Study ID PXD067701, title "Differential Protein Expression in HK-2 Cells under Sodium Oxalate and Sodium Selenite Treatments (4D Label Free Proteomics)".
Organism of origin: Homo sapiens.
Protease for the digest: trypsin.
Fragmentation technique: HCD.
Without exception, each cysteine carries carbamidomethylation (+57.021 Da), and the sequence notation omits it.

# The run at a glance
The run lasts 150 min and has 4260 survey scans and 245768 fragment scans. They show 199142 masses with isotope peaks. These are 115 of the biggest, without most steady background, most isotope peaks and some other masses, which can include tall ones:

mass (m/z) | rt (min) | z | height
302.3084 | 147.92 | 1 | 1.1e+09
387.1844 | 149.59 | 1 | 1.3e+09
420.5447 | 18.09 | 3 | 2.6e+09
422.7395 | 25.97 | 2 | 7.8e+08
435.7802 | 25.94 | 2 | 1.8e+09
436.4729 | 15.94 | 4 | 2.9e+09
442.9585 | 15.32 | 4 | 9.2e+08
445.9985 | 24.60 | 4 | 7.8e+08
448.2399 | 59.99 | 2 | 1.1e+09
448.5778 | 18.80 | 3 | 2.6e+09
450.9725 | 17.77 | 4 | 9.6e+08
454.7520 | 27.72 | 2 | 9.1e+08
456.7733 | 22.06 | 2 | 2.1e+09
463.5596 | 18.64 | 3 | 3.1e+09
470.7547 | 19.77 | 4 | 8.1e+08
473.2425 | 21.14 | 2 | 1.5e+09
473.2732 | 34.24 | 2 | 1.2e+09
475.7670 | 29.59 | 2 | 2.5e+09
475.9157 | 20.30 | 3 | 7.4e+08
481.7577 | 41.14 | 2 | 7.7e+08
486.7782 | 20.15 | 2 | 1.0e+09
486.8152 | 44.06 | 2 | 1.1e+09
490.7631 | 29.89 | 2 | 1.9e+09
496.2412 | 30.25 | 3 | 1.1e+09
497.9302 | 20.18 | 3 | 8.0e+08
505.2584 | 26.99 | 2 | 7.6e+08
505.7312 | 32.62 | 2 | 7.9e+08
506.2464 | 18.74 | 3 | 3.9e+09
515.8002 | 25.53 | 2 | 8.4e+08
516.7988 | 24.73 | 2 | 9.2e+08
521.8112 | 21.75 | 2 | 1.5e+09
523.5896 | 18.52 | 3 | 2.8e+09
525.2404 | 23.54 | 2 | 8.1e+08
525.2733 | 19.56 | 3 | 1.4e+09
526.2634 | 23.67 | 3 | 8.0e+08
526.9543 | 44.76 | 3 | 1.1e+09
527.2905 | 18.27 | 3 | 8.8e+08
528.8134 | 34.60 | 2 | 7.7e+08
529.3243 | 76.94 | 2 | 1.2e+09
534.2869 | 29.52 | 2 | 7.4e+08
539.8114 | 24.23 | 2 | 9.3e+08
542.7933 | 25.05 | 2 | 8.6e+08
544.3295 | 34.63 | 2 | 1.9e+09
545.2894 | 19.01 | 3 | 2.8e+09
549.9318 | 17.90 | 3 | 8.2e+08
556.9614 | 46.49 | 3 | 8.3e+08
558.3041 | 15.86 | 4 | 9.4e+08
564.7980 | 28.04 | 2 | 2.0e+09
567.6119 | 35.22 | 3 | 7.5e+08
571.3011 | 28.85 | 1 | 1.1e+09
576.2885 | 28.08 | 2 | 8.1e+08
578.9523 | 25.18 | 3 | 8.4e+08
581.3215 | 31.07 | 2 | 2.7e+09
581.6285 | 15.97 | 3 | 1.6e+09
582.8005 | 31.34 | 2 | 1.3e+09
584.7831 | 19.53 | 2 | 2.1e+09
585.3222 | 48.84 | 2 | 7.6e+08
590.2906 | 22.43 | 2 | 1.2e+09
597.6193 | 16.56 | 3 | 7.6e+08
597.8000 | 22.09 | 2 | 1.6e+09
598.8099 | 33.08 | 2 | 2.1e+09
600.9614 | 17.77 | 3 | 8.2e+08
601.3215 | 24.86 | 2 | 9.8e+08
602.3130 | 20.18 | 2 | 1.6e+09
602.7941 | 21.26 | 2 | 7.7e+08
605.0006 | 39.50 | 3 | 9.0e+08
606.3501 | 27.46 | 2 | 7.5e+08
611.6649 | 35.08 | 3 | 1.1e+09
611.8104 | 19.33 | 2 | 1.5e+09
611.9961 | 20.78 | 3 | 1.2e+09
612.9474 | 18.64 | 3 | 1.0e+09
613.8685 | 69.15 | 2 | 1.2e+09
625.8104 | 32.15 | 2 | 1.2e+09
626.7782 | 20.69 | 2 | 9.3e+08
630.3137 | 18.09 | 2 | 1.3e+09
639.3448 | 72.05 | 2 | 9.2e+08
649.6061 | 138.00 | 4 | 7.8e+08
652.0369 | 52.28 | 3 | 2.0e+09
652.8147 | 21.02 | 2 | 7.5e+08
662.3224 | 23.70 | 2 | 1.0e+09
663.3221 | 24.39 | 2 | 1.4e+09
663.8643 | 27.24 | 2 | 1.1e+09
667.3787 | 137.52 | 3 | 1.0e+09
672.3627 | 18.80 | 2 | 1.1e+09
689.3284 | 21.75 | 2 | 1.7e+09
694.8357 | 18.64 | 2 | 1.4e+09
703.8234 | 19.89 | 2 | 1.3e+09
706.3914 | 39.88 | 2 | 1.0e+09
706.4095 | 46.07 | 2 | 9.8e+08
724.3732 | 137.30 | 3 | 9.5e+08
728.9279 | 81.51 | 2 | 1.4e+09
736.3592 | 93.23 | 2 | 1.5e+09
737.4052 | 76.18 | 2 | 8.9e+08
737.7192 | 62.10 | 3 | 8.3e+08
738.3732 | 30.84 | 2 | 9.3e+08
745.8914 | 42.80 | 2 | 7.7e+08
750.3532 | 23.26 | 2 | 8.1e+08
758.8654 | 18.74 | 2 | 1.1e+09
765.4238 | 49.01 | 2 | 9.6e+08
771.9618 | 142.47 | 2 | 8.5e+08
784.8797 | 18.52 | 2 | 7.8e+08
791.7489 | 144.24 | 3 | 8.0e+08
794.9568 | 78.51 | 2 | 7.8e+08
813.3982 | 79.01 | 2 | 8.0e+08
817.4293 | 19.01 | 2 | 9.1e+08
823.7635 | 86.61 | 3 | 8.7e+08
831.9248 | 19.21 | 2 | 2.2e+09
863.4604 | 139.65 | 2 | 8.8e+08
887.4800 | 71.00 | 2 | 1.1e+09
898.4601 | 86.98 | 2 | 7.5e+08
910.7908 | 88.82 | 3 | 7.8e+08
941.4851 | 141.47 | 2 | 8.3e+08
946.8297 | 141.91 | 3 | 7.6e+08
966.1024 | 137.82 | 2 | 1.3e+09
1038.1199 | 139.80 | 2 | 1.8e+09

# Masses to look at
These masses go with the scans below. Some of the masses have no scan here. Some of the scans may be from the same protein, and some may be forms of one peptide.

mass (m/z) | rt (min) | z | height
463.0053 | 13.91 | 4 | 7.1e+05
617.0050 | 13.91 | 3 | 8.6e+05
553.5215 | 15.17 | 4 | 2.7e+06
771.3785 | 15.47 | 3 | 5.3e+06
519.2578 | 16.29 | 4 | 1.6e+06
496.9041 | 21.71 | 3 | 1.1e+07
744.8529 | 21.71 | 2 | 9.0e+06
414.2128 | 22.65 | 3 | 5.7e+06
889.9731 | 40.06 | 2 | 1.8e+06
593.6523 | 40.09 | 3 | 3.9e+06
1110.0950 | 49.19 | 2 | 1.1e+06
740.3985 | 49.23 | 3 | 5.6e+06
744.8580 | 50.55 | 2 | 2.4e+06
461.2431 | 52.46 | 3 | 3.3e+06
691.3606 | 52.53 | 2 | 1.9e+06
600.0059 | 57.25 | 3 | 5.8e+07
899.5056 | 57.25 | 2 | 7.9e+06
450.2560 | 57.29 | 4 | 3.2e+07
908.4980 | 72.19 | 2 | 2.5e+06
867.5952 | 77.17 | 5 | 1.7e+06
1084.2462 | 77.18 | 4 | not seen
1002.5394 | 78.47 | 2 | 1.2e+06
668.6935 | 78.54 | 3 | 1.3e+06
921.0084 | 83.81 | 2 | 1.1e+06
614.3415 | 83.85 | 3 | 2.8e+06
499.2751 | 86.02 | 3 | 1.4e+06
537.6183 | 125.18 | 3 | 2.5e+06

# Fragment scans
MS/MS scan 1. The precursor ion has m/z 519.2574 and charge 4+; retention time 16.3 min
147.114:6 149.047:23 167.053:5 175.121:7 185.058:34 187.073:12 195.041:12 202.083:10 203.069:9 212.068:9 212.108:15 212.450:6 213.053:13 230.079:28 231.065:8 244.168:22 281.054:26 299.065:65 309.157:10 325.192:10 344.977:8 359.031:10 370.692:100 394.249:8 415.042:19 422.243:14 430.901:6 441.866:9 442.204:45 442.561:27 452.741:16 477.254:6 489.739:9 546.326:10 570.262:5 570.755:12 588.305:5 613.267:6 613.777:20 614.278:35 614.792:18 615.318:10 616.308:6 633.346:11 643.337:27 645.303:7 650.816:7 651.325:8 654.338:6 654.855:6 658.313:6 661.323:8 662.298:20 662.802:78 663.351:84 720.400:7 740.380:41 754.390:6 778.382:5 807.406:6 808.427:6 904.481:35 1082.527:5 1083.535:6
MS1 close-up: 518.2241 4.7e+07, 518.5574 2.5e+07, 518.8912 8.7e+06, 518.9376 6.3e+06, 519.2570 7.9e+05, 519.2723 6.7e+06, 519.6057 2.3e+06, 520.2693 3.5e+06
Proposed peptide: unknown

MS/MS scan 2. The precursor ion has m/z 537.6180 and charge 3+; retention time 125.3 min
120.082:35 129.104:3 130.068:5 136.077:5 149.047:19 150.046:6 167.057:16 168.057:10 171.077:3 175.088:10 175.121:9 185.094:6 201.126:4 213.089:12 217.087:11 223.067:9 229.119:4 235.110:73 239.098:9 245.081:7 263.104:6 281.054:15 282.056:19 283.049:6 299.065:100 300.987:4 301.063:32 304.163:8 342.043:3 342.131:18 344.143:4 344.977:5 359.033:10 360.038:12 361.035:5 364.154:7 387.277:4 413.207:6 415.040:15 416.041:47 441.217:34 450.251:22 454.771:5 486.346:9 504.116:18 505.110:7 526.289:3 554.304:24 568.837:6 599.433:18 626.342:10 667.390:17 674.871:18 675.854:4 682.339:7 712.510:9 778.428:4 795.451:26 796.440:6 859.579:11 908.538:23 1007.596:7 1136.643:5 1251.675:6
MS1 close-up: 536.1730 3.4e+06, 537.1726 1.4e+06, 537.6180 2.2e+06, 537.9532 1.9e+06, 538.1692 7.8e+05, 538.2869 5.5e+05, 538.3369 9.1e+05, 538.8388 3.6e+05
Proposed peptide: DFPDEVLQLIHER
Match probability: 0.99
Labelled peaks: imm. F (120.082); y_1 (175.121); a_2 (235.110); b_2 (263.104); y_2 (304.163); PDE internal (342.131); y_3 (441.217); y_11³⁺ (450.251); y_7²⁺ (454.771); y_4 (554.304); y_10²⁺ (626.342); y_5 (667.390); y_11²⁺ (674.871); PDEVLQ internal (682.339); y_6-NH3 (778.428); y_6 (795.451); y_7 (908.538); y_8 (1007.596); y_9 (1136.643); y_10 (1251.675)

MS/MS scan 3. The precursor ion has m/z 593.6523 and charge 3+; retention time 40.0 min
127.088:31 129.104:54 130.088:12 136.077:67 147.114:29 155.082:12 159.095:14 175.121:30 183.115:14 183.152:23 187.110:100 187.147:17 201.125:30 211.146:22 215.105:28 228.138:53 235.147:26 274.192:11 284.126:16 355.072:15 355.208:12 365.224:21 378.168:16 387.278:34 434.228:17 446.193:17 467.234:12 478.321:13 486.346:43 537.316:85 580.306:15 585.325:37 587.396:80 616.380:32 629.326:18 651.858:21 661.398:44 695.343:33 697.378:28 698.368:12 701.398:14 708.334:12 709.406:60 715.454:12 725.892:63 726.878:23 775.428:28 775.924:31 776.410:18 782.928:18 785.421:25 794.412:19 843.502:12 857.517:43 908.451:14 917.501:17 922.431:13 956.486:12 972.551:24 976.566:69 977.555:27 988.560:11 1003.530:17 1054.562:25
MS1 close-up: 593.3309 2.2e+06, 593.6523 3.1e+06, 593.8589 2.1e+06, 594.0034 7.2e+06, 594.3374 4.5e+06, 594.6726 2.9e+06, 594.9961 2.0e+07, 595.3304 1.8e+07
Proposed peptide: DVYVDSKDPVSSLQVK
Match probability: 0.90
Labelled peaks: y_1-H2O (129.104); y_1-NH3 (130.088); imm. Y (136.077); y_1 (147.114); a_2 (187.110); b_2 (215.105); b_3 (378.168); DSKD internal (446.193); y_12²⁺ (651.858); y_6 (661.398); y_13²⁺ (701.398); y_14²⁺ (782.928); y_8 (857.517); b_8 (922.431); y_9 (972.551)
Probably co-isolated: AGVVGPELHEQLLSAEK (3+), giving b_3 (228.138); y_4 (434.228); y_8 (917.501); y_9 (1054.562)

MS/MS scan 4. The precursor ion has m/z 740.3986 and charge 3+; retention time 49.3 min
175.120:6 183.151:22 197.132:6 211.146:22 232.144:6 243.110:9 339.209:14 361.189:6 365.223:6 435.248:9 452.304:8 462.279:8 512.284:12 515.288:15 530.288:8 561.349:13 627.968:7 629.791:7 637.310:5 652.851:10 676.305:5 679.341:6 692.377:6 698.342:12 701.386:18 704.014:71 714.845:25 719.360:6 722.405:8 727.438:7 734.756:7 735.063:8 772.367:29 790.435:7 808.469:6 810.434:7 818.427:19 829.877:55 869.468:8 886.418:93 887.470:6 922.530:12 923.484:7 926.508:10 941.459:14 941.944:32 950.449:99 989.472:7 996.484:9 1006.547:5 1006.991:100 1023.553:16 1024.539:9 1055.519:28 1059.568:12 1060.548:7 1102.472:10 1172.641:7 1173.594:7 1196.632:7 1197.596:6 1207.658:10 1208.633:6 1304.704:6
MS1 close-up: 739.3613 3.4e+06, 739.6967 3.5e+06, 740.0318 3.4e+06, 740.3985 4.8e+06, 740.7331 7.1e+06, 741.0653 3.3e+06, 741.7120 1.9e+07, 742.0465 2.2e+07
Proposed peptide: VPPAPVPCPPPSPGPSAVPSSPK
Match probability: 0.99
Labelled peaks: b_2 (197.132); b_4 (365.223); y_9²⁺ (435.248); b_5 (462.279); y_11²⁺ (512.284); y_5 (515.288); b_6 (561.349); y_14²⁺ (652.851); y_15-H2O²⁺ (692.377); y_15²⁺ (701.386); a_8 (790.435); b_8 (818.427); y_9 (869.468); y_10 (926.508); y_11-NH3 (1006.547); y_11 (1023.553); y_22²⁺ (1060.548); b_12 (1196.632); y_13 (1207.658); y_14 (1304.704)

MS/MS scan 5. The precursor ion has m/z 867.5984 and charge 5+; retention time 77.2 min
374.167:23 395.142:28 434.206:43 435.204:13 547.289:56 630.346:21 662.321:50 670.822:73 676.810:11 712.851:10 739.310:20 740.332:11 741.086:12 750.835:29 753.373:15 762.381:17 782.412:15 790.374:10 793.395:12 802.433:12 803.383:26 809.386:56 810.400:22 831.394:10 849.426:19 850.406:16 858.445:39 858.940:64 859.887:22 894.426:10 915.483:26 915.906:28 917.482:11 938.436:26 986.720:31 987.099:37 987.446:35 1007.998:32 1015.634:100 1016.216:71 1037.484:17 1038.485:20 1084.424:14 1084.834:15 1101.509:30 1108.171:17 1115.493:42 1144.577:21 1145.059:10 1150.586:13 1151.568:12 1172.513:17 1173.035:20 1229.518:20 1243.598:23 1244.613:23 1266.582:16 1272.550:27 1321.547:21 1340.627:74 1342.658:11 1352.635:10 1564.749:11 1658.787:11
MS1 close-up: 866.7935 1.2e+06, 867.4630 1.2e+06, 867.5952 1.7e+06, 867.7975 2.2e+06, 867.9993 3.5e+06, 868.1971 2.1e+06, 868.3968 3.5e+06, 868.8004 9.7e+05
Proposed peptide: FQPFESYDSRPCLPEHNPYRPSYSYDYEFDLGSDR
Match probability: 0.60
Labelled peaks: y_4 (434.206); y_5 (547.289); y_6 (662.321); y_7 (809.386); y_8 (938.436); b_16-NH3²⁺ (987.446); b_9-NH3 (1084.424); b_18²⁺ (1101.509); y_18²⁺ (1115.493); y_19²⁺ (1172.513)

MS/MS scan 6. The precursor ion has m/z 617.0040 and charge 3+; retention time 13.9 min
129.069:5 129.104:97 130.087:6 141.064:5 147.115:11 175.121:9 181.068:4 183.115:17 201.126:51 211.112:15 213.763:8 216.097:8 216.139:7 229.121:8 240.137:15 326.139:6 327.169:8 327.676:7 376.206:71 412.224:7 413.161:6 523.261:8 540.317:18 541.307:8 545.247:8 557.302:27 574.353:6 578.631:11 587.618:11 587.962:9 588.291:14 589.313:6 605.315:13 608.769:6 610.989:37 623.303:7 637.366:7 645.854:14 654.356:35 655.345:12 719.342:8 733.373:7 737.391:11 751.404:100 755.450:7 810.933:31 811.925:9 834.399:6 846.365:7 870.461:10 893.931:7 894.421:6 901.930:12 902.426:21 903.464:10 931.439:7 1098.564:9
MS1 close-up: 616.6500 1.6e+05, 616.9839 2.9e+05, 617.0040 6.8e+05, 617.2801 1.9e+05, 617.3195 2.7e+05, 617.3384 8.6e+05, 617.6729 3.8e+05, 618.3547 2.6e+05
Proposed peptide: EVDSKPVSQKPPPPSEK
Match probability: 0.90
Labelled peaks: y_1-H2O (129.104); y_1-NH3 (130.087); y_1 (147.115); a_2 (201.126); b_2-H2O (211.112); SQ internal (216.097); b_2 (229.121); b_3-H2O (326.139); y_6²⁺ (327.676); y_7²⁺ (376.206); PVSQ internal (412.224); b_4-H2O (413.161); PVSQK internal (540.317); y_5 (557.302); b_11-H2O²⁺ (589.313); prec-H2O³⁺ (610.989); y_12²⁺ (645.854); y_6 (654.356); b_7-H2O (737.391); y_7 (751.404); y_15²⁺ (810.933); b_10 (1098.564)

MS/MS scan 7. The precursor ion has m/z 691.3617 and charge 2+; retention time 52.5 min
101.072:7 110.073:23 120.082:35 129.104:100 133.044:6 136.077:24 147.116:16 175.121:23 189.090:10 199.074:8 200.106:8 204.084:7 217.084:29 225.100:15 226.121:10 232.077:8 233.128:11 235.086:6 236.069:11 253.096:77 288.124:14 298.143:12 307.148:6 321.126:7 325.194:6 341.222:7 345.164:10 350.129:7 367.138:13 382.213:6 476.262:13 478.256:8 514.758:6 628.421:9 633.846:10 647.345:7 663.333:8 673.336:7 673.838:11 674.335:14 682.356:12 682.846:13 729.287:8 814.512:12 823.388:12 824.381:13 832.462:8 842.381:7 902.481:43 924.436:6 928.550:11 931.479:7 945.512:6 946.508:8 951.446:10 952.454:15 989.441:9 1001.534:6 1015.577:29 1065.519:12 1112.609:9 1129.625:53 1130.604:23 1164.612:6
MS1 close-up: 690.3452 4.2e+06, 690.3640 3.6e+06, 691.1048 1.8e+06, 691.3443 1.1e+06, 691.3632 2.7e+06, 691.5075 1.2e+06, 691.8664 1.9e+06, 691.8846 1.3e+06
Proposed peptide: DHNSNWNLLIR
Match probability: 0.99
Labelled peaks: imm. H (110.073); y_1 (175.121); a_2 (225.100); b_2-H2O (235.086); b_2 (253.096); NLL internal (341.222); b_3 (367.138); y_5 (628.421); y_10²⁺ (633.846); prec-H2O²⁺ (682.356); prec-NH3²⁺ (682.846); y_7 (928.550); y_8 (1015.577); y_9 (1129.625)

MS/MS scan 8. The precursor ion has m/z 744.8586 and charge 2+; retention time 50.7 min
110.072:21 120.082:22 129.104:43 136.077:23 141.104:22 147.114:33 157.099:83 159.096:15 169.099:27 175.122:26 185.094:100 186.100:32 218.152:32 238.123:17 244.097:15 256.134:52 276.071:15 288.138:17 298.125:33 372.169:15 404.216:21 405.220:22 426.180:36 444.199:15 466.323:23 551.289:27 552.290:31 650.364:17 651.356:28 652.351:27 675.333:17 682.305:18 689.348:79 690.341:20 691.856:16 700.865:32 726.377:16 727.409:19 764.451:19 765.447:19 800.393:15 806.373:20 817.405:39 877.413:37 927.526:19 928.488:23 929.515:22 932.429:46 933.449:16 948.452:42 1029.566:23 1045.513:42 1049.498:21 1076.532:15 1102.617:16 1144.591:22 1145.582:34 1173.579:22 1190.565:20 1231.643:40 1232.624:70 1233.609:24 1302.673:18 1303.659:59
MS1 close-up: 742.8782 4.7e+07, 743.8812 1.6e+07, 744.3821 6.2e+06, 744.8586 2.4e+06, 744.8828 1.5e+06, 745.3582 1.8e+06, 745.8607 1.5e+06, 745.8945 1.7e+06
Proposed peptide: EWQLDQPSWSGR
Match probability: 0.99
Labelled peaks: imm. W (159.096); y_1 (175.122); a_2 (288.138); b_2-H2O (298.125); b_3-H2O (426.180); b_3 (444.199); y_6 (689.348); y_7-NH3 (800.393); y_7 (817.405); y_8 (932.429); y_9 (1045.513); y_10 (1173.579)

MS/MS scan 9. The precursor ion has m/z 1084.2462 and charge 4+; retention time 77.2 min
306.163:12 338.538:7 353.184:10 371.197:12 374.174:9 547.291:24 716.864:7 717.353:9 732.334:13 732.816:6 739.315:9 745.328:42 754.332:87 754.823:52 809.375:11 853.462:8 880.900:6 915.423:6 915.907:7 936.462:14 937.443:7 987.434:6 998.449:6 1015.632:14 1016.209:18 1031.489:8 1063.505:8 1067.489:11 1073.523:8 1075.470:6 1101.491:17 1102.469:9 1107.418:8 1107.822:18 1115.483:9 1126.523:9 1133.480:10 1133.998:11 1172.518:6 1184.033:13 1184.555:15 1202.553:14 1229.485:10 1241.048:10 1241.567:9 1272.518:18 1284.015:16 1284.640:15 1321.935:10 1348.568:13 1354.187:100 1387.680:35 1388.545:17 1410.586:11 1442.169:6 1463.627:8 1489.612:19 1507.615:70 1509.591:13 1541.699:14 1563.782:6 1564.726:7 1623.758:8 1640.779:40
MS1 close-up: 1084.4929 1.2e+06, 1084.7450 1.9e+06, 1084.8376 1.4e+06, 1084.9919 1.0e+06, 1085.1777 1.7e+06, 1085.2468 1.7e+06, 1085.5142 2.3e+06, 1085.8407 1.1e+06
Proposed peptide: FQPFESYDSRPCLPEHNPYRPSYSYDYEFDLGSDR
Match probability: 0.60
Labelled peaks: y_5 (547.291); y_7 (809.375); b_16-NH3²⁺ (987.434); y_9 (1101.491); y_18²⁺ (1115.483); y_19²⁺ (1172.518); y_20²⁺ (1241.048)

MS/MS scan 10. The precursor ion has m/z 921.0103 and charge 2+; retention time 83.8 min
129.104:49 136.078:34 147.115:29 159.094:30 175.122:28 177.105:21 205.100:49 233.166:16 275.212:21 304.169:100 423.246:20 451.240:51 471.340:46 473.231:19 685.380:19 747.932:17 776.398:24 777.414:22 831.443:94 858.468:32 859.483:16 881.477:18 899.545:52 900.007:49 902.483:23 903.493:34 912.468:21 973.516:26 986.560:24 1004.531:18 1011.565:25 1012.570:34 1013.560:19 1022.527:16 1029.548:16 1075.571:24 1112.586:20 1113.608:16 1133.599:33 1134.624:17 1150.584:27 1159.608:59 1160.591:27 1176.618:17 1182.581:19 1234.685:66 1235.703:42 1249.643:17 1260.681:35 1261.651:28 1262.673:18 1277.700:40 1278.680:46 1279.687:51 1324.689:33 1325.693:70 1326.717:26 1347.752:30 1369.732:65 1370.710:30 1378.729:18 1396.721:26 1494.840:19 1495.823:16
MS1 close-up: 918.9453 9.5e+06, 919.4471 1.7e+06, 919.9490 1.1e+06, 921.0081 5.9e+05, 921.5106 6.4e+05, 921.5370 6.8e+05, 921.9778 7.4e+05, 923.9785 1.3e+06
Proposed peptide: no peptide assigned

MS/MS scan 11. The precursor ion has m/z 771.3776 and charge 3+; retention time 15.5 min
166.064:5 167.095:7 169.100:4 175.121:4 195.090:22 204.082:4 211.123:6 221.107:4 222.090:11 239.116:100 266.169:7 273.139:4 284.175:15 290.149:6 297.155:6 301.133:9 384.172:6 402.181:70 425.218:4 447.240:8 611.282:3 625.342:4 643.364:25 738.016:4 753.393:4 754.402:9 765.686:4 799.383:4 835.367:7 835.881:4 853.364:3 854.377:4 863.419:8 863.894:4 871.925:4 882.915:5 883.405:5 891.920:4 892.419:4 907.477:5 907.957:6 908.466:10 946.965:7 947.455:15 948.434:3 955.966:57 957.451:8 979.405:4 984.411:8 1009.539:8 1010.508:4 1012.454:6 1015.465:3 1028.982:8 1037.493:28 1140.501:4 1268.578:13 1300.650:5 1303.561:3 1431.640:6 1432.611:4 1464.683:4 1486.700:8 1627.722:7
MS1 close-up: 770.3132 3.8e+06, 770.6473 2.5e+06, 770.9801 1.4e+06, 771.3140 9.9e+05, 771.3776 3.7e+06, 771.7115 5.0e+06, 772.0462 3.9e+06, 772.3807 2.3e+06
Proposed peptide: THYPAQQGEYQTHQPVYHK
Match probability: 0.99
Labelled peaks: PA internal (169.100); a_2 (211.123); b_2-H2O (221.107); b_2 (239.116); y_2 (284.175); PAQ internal (297.155); HY internal (301.133); b_3-H2O (384.172); b_3 (402.181); PAQQ internal (425.218); y_3 (447.240); PAQQGE internal (611.282); y_5 (643.364); y_6-NH3 (754.402); prec-NH3³⁺ (765.686); y_13-NH3²⁺ (799.383); b_14²⁺ (835.367); y_14-NH3²⁺ (863.419); y_14²⁺ (871.925); b_8 (883.405); y_7 (908.466); y_16-H2O²⁺ (946.965); y_16-NH3²⁺ (947.455); y_16²⁺ (955.966); y_8 (1009.539); b_9 (1012.454); y_17-NH3²⁺ (1028.982); y_17²⁺ (1037.493); y_10 (1300.650); b_11 (1303.561); y_12 (1486.700)

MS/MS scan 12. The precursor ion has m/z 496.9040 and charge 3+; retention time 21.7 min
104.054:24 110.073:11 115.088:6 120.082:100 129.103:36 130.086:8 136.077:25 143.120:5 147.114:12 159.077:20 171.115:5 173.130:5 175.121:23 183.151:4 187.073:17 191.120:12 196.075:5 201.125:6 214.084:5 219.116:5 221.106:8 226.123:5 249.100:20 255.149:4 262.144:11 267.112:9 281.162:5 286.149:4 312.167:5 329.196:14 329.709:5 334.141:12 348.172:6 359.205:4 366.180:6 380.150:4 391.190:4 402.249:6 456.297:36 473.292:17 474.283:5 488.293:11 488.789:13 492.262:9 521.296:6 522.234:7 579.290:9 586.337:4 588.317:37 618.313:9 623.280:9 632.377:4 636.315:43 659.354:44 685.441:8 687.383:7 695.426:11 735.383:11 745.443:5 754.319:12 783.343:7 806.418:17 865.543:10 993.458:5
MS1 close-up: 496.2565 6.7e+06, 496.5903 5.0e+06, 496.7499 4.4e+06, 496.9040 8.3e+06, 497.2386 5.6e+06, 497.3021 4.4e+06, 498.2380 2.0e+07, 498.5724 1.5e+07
Proposed peptide: DKTDYMVGSYGPR
Match probability: 0.99
Labelled peaks: imm. M (104.054); imm. Y (136.077); y_1 (175.121); b_2-H2O (226.123); y_2-NH3 (255.149); y_3-NH3 (312.167); y_3 (329.196); TDY internal (380.150); y_4 (492.262); y_5 (579.290); y_6-H2O (618.313); y_11²⁺ (623.280); y_6 (636.315); y_7 (735.383); b_6 (754.319)

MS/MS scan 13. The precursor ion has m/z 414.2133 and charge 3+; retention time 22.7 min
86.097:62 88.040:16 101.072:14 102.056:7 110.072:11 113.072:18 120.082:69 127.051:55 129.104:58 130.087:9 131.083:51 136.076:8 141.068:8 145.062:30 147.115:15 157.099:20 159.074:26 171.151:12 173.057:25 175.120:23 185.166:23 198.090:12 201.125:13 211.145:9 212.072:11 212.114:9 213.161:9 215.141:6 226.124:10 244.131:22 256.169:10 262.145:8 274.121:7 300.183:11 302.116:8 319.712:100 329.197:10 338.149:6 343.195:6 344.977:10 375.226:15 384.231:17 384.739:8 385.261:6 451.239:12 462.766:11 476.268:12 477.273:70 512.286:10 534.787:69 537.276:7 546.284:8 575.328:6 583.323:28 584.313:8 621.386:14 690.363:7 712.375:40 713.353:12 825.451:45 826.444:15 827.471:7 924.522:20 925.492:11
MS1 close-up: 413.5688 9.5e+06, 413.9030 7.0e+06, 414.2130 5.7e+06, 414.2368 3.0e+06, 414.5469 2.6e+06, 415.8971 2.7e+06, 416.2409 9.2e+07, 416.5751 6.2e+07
Proposed peptide: GDDWEPRPLR
Match probability: 0.99
Labelled peaks: imm. L/I (86.097); imm. D (88.040); imm. E (102.056); a_2 (145.062); b_2 (173.057); y_1 (175.120); y_5²⁺ (319.712); y_6-H2O²⁺ (375.226); y_6²⁺ (384.231); y_3 (385.261); y_7²⁺ (477.273); y_8²⁺ (534.787); y_5-NH3 (621.386)

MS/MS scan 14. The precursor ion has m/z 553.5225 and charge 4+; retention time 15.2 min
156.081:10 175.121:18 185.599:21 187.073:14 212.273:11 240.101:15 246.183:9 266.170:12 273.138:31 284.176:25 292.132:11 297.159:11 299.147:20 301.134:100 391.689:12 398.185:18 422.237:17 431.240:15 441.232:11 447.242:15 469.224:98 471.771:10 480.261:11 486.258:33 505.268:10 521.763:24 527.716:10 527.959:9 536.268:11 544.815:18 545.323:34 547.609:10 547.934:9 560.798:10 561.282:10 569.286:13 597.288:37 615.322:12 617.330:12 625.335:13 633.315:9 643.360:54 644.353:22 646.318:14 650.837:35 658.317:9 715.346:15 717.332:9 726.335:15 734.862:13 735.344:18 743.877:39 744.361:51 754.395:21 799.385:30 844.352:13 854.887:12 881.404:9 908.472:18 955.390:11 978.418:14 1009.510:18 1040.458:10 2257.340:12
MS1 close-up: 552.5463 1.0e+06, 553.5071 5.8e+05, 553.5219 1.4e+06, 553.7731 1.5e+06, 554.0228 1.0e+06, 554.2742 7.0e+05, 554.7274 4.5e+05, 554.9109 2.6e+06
Relative to scan 11, this peptide measures about 101.05 Da lighter. Shared peaks include that scan's y_2, y_3, y_5 and y_7. Moved by the same mass: that scan's b_3 to 301.134 (b_2 here).
Proposed peptide: HYPAQQGEYQTHQPVYHK
Match probability: 0.99
Labelled peaks: GE internal (187.073); a_2 (273.138); y_2 (284.176); YQ internal (292.132); PAQ internal (297.159); b_5²⁺ (299.147); b_2 (301.134); b_7²⁺ (391.689); b_3 (398.185); a_4 (441.232); y_3 (447.242); b_4 (469.224); y_8²⁺ (505.268); y_9²⁺ (569.286); b_5 (597.288); y_5 (643.360); y_10²⁺ (650.837); y_11²⁺ (715.346); y_12-H2O²⁺ (734.862); y_12-NH3²⁺ (735.344); y_12²⁺ (743.877); y_6-NH3 (754.395); y_13-NH3²⁺ (799.385); y_7 (908.472); y_8 (1009.510)

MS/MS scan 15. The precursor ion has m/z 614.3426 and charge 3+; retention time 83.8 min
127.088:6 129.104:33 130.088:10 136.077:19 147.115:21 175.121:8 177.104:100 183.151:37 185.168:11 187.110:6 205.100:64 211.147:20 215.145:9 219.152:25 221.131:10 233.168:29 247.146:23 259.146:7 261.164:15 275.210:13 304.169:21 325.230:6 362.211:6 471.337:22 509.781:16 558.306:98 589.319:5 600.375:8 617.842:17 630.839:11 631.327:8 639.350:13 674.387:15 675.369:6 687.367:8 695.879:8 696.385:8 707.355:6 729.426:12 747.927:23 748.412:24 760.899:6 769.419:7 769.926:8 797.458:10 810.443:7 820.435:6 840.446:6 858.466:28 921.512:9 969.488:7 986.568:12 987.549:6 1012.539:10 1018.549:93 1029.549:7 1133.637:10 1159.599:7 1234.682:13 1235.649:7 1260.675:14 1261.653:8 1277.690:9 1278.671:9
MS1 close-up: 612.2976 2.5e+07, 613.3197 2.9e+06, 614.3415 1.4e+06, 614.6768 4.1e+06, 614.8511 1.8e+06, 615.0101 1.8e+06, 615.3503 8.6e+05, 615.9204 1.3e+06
Proposed peptide: unidentified

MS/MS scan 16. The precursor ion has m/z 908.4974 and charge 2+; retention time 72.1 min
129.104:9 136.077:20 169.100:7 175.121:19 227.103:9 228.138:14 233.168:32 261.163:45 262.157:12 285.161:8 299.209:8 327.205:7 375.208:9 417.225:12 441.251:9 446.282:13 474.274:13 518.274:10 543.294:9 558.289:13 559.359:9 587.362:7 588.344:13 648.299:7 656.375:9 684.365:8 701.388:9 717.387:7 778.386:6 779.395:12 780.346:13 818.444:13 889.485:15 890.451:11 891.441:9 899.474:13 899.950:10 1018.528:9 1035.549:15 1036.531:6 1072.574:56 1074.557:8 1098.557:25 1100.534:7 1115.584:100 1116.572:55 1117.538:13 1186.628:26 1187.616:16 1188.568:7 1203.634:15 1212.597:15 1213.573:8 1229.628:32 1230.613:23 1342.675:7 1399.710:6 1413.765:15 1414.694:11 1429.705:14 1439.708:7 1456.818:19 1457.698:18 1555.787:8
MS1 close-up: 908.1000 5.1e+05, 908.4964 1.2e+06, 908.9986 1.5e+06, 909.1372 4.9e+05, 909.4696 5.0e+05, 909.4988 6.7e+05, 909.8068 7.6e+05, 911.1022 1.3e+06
Proposed peptide: IFVGGLNPEATEEK[Carbamyl]IR
Match probability: 0.90
Labelled peaks: y_1 (175.121); PE internal (227.103); LN internal (228.138); a_2 (233.168); b_2 (261.163); VGGL internal (327.205); a_5 (446.282); b_5 (474.274); y_9²⁺ (558.289); b_6 (587.362); y_4 (588.344); b_7-NH3 (684.365); b_7 (701.388); y_5 (717.387); y_6 (818.444); y_7 (889.485); prec-H2O²⁺ (899.474); y_8 (1018.528); y_9-NH3 (1098.557); y_9 (1115.584); y_10-NH3 (1212.597); y_10 (1229.628); y_11 (1342.675); y_12 (1399.710); y_13-NH3 (1439.708); y_14 (1555.787)

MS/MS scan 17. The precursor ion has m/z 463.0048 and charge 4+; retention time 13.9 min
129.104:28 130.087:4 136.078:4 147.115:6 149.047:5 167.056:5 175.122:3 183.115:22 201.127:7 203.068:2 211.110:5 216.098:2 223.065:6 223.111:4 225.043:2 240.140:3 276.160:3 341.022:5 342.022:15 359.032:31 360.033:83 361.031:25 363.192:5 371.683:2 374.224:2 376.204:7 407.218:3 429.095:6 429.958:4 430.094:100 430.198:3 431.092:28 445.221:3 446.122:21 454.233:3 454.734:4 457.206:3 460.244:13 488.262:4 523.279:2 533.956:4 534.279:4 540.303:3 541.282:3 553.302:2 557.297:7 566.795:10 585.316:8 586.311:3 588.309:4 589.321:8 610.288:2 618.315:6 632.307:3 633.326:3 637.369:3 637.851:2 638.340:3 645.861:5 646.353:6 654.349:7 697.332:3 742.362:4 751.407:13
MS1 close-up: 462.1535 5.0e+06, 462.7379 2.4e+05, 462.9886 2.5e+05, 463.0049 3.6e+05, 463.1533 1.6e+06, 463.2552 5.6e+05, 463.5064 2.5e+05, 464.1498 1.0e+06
Same neutral mass as scan 6, at another charge and at about the same time. Recurring here: scan 6's y_1, y_5, y_6, y_7, y_7²⁺ and y_12²⁺.
Proposed peptide: EVDSKPVSQKPPPPSEK
Match probability: 0.99
Labelled peaks: y_1-H2O (129.104); y_1-NH3 (130.087); y_1 (147.115); a_2 (201.127); b_2-H2O (211.110); y_2 (276.160); y_3 (363.192); y_7²⁺ (376.204); y_4 (460.244); b_10-NH3²⁺ (541.282); y_5 (557.297); b_11-H2O²⁺ (589.321); b_12-H2O²⁺ (637.851); b_12-NH3²⁺ (638.340); y_12²⁺ (645.861); y_6 (654.349); y_7 (751.407)

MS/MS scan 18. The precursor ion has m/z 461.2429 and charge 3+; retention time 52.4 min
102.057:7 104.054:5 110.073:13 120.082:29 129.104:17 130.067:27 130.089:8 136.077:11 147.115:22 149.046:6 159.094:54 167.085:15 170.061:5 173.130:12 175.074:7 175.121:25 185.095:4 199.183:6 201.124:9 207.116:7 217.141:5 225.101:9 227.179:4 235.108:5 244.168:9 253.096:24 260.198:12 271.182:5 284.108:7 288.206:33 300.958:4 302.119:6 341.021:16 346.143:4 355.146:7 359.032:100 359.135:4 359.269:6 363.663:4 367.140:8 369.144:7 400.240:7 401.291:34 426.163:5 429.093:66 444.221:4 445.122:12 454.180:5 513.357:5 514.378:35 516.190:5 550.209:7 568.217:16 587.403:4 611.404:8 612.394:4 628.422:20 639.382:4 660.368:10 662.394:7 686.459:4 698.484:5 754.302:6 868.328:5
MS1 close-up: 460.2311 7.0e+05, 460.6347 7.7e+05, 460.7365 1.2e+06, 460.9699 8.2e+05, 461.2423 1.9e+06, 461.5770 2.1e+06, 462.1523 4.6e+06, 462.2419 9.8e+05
Same neutral mass as scan 7, in a different charge state and at about the same time. The peaks in common include that scan's b_2, b_3, y_1 and y_5.
Proposed peptide: DHNSNWNLLIR
Match probability: 0.99
Labelled peaks: imm. H (110.073); imm. W (159.094); y_1 (175.121); a_2 (225.101); b_2 (253.096); y_2-NH3 (271.182); y_2 (288.206); b_3 (367.140); b_6-NH3²⁺ (369.144); y_3 (401.291); b_7-NH3²⁺ (426.163); y_4 (514.378); b_5-H2O (550.209); b_5 (568.217); y_5 (628.422); b_6 (754.302)

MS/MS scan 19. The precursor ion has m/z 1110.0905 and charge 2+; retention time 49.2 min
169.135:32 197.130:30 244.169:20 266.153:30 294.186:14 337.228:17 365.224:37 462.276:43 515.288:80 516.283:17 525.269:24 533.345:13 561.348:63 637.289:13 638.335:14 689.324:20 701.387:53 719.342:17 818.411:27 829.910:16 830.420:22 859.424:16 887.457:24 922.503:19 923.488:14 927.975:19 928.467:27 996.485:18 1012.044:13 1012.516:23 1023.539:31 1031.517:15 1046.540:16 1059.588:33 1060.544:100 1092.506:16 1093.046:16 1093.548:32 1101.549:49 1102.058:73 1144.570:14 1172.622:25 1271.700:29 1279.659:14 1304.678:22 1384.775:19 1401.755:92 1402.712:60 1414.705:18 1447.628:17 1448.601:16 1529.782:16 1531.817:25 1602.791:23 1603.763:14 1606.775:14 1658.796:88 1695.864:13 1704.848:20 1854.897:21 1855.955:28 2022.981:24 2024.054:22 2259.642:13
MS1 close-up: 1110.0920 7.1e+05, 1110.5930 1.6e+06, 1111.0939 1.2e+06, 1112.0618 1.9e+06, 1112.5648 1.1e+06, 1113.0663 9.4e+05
Same neutral mass as scan 4, at another charge and at about the same time. The peaks in common include scan 4's b_4, b_5, b_6, b_8, y_5, y_11, y_14 and y_22²⁺.
Proposed peptide: VPPAPVPCPPPSPGPSAVPSSPK
Match probability: 0.90
Labelled peaks: a_2 (169.135); b_2 (197.130); y_2 (244.169); b_3 (294.186); b_4 (365.224); b_5 (462.276); y_5 (515.288); a_6 (533.345); b_6 (561.348); b_8 (818.411); y_17²⁺ (829.910); y_19²⁺ (927.975); b_10 (1012.516); y_11 (1023.539); y_22²⁺ (1060.544); y_12-NH3 (1093.548); prec-NH3²⁺ (1101.549); prec-NH3²⁺ M+1 (1102.058); y_14 (1304.678); y_15 (1401.755); y_17 (1658.796); b_18 (1704.848)

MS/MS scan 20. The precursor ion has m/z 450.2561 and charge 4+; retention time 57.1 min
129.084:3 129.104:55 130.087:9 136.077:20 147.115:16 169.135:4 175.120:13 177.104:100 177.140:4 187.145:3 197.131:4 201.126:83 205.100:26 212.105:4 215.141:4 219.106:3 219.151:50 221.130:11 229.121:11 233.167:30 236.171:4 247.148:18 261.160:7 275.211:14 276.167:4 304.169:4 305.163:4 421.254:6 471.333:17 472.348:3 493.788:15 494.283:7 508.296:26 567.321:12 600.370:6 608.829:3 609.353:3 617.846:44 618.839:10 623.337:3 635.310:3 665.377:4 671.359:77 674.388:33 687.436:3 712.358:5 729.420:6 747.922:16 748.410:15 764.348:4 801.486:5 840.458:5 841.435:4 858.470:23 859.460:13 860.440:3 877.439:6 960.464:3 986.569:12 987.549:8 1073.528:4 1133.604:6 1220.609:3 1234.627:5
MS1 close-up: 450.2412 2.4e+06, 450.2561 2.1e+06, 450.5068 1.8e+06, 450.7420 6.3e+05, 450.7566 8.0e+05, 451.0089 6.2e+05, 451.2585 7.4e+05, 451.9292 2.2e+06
Proposed peptide: GFVFITFKEEEPVKK
Match probability: 0.99
Labelled peaks: y_1-H2O (129.104); y_1-NH3 (130.087); y_1 (147.115); PV-CO internal (169.135); a_2 (177.104); IT-CO internal (187.145); PV internal (197.131); b_2 (205.100); IT internal (215.141); FV-CO internal (219.151); y_4²⁺ (236.171); FV internal (247.148); y_2 (275.211); b_3 (304.169); y_4 (471.333); y_8²⁺ (493.788); y_9²⁺ (567.321); y_5 (600.370); y_10-H2O²⁺ (608.829); y_10²⁺ (617.846); b_6 (665.377); y_11²⁺ (674.388); y_6 (729.420); y_12²⁺ (747.922); y_7-H2O (840.458); y_7-NH3 (841.435); y_7 (858.470); y_8 (986.569)

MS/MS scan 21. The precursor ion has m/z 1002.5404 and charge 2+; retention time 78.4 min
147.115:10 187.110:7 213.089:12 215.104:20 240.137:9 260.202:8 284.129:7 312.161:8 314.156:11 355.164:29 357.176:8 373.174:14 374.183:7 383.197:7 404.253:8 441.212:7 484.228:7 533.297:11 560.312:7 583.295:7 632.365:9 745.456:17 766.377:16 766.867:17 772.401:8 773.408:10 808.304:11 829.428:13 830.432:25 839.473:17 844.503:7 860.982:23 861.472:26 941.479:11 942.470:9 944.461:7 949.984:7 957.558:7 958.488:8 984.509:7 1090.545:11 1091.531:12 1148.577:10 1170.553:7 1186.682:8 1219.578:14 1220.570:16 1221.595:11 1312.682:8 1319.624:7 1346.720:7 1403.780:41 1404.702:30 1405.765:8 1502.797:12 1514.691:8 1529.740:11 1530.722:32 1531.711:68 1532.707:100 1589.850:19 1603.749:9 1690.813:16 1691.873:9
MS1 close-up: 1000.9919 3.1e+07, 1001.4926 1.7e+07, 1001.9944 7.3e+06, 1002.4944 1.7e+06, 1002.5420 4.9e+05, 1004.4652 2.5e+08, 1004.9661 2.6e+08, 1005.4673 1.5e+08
Proposed peptide: ANQTSVGCTQLVLVEGLSK
Match probability: 0.99
Labelled peaks: y_1 (147.115); y_4 (404.253); y_5 (533.297); b_6-H2O (583.295); y_6 (632.365); y_7 (745.456); y_8 (844.503); y_18-NH3²⁺ (958.488); y_11 (1186.682); y_12 (1346.720); y_13 (1403.780); y_14 (1502.797); y_15 (1589.850)

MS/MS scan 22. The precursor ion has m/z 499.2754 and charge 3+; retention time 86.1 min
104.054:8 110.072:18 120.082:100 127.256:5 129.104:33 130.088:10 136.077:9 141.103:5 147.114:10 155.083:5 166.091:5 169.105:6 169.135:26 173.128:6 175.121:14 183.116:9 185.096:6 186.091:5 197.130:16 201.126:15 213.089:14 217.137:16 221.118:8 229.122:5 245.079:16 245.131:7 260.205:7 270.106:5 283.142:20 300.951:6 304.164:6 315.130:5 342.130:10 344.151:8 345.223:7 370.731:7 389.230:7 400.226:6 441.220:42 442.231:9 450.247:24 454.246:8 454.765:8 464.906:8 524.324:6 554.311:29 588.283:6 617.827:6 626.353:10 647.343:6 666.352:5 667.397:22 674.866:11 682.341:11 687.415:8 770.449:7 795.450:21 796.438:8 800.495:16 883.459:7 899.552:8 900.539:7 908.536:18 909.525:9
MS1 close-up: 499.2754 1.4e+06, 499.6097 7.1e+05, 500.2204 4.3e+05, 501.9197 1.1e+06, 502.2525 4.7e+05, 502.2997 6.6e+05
Compared with scan 2, this peptide measures about 115.03 Da lighter. Shared peaks include scan 2's y_4, y_5, y_6, y_7, y_7²⁺, y_10²⁺, y_11²⁺ and y_11³⁺.
Proposed peptide: FPDEVLQLIHER
Match probability: 0.99
Labelled peaks: imm. H (110.072); imm. F (120.082); y_1 (175.121); EV-CO internal (201.126); PD internal (213.089); a_2 (217.137); y_3²⁺ (221.118); EV internal (229.122); DE internal (245.079); b_2 (245.131); y_2 (304.164); PDE internal (342.130); y_6-H2O²⁺ (389.230); y_3 (441.220); y_11³⁺ (450.247); y_7²⁺ (454.765); y_4 (554.311); y_10-NH3²⁺ (617.827); y_10²⁺ (626.353); y_11-NH3²⁺ (666.352); y_5 (667.397); y_11²⁺ (674.866); PDEVLQ internal (682.341); y_6 (795.450); y_7 (908.536)

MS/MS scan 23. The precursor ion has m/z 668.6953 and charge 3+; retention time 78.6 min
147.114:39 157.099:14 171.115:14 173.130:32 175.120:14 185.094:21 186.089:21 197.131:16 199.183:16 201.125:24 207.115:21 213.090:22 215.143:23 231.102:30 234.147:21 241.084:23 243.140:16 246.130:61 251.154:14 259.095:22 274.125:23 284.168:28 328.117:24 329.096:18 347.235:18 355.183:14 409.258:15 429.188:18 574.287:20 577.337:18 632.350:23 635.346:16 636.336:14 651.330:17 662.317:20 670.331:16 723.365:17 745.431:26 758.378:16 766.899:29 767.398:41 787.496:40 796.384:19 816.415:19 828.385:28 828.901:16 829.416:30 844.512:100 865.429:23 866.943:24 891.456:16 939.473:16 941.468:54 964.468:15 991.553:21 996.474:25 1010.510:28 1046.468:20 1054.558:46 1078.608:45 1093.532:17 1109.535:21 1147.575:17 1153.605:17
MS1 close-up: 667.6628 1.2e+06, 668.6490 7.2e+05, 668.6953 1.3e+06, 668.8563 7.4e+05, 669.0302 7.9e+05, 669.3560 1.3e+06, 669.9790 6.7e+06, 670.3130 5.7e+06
Same neutral mass as scan 21, at another charge and at about the same time. Shared peaks include that scan's y_1, y_6 and y_8.
Proposed peptide: ANQTSVGCTQLVLVEGLSK
Match probability: 0.90
Labelled peaks: y_1 (147.114); b_2 (186.089); y_2 (234.147); y_3 (347.235); y_6 (632.350); y_7 (745.431); y_8 (844.512)

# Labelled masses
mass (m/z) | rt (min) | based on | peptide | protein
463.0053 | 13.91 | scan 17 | EVDSKPVSQKPPPPSEK | BAG3
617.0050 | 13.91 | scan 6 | EVDSKPVSQKPPPPSEK | BAG3
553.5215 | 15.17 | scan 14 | HYPAQQGEYQTHQPVYHK | BAG3
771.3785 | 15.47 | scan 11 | THYPAQQGEYQTHQPVYHK | BAG3
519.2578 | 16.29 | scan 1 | unknown | -
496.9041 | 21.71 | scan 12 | DKTDYMVGSYGPR | ARHGDIA
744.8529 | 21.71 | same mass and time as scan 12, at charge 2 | DKTDYMVGSYGPR | ARHGDIA
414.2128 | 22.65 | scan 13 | GDDWEPRPLR | BAG3
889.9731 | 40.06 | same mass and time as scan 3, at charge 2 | DVYVDSKDPVSSLQVK | NDUFAF4
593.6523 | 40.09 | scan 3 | DVYVDSKDPVSSLQVK | NDUFAF4
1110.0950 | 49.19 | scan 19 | VPPAPVPCPPPSPGPSAVPSSPK | BAG3
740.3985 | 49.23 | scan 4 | VPPAPVPCPPPSPGPSAVPSSPK | BAG3
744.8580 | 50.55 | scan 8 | EWQLDQPSWSGR | NECAP2
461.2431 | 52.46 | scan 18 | DHNSNWNLLIR | CCDC134
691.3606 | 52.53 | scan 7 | DHNSNWNLLIR | CCDC134
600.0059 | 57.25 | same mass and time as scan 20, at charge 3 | GFVFITFKEEEPVKK | HNRNPAB (or a close relative)
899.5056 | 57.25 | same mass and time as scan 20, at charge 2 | GFVFITFKEEEPVKK | HNRNPAB (or a close relative)
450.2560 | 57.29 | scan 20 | GFVFITFKEEEPVKK | HNRNPAB (or a close relative)
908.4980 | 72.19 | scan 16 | IFVGGLNPEATEEK[Carbamyl]IR | HNRNPAB (or a close relative)
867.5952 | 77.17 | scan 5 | FQPFESYDSRPCLPEHNPYRPSYSYDYEFDLGSDR (uncertain) | AKAP8, if the peptide is right
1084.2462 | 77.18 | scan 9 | FQPFESYDSRPCLPEHNPYRPSYSYDYEFDLGSDR (uncertain) | AKAP8, if the peptide is right
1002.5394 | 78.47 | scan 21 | ANQTSVGCTQLVLVEGLSK | CDK5RAP1
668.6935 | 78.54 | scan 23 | ANQTSVGCTQLVLVEGLSK | CDK5RAP1
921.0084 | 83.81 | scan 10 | unknown | -
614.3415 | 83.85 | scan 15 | unknown | -
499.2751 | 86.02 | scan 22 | FPDEVLQLIHER | CDK5RAP1
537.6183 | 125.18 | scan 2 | DFPDEVLQLIHER | CDK5RAP1

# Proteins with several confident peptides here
- Scans 2, 21, 22 and 23: 3 peptides of Mitochondrial tRNA methylthiotransferase CDK5RAP1 (CDK5RAP1, Q96SZ6). These scans cover residues 379-391 and 513-531 of its 601 residues.
- Scans 4, 6, 11, 13, 14, 17 and 19: 5 peptides of BAG family molecular chaperone regulator 3 (BAG3, O95817). These scans cover residues 231-249, 252-261, 345-361 and 366-388 of its 575 residues.
- Scans 16 and 20: 2 peptides of Isoform 2 of Heterogeneous nuclear ribonucleoprotein A/B (HNRNPAB, Q99729-2). These scans cover residues 156-171 and 196-210 of its 332 residues. Each could also come from a close relative.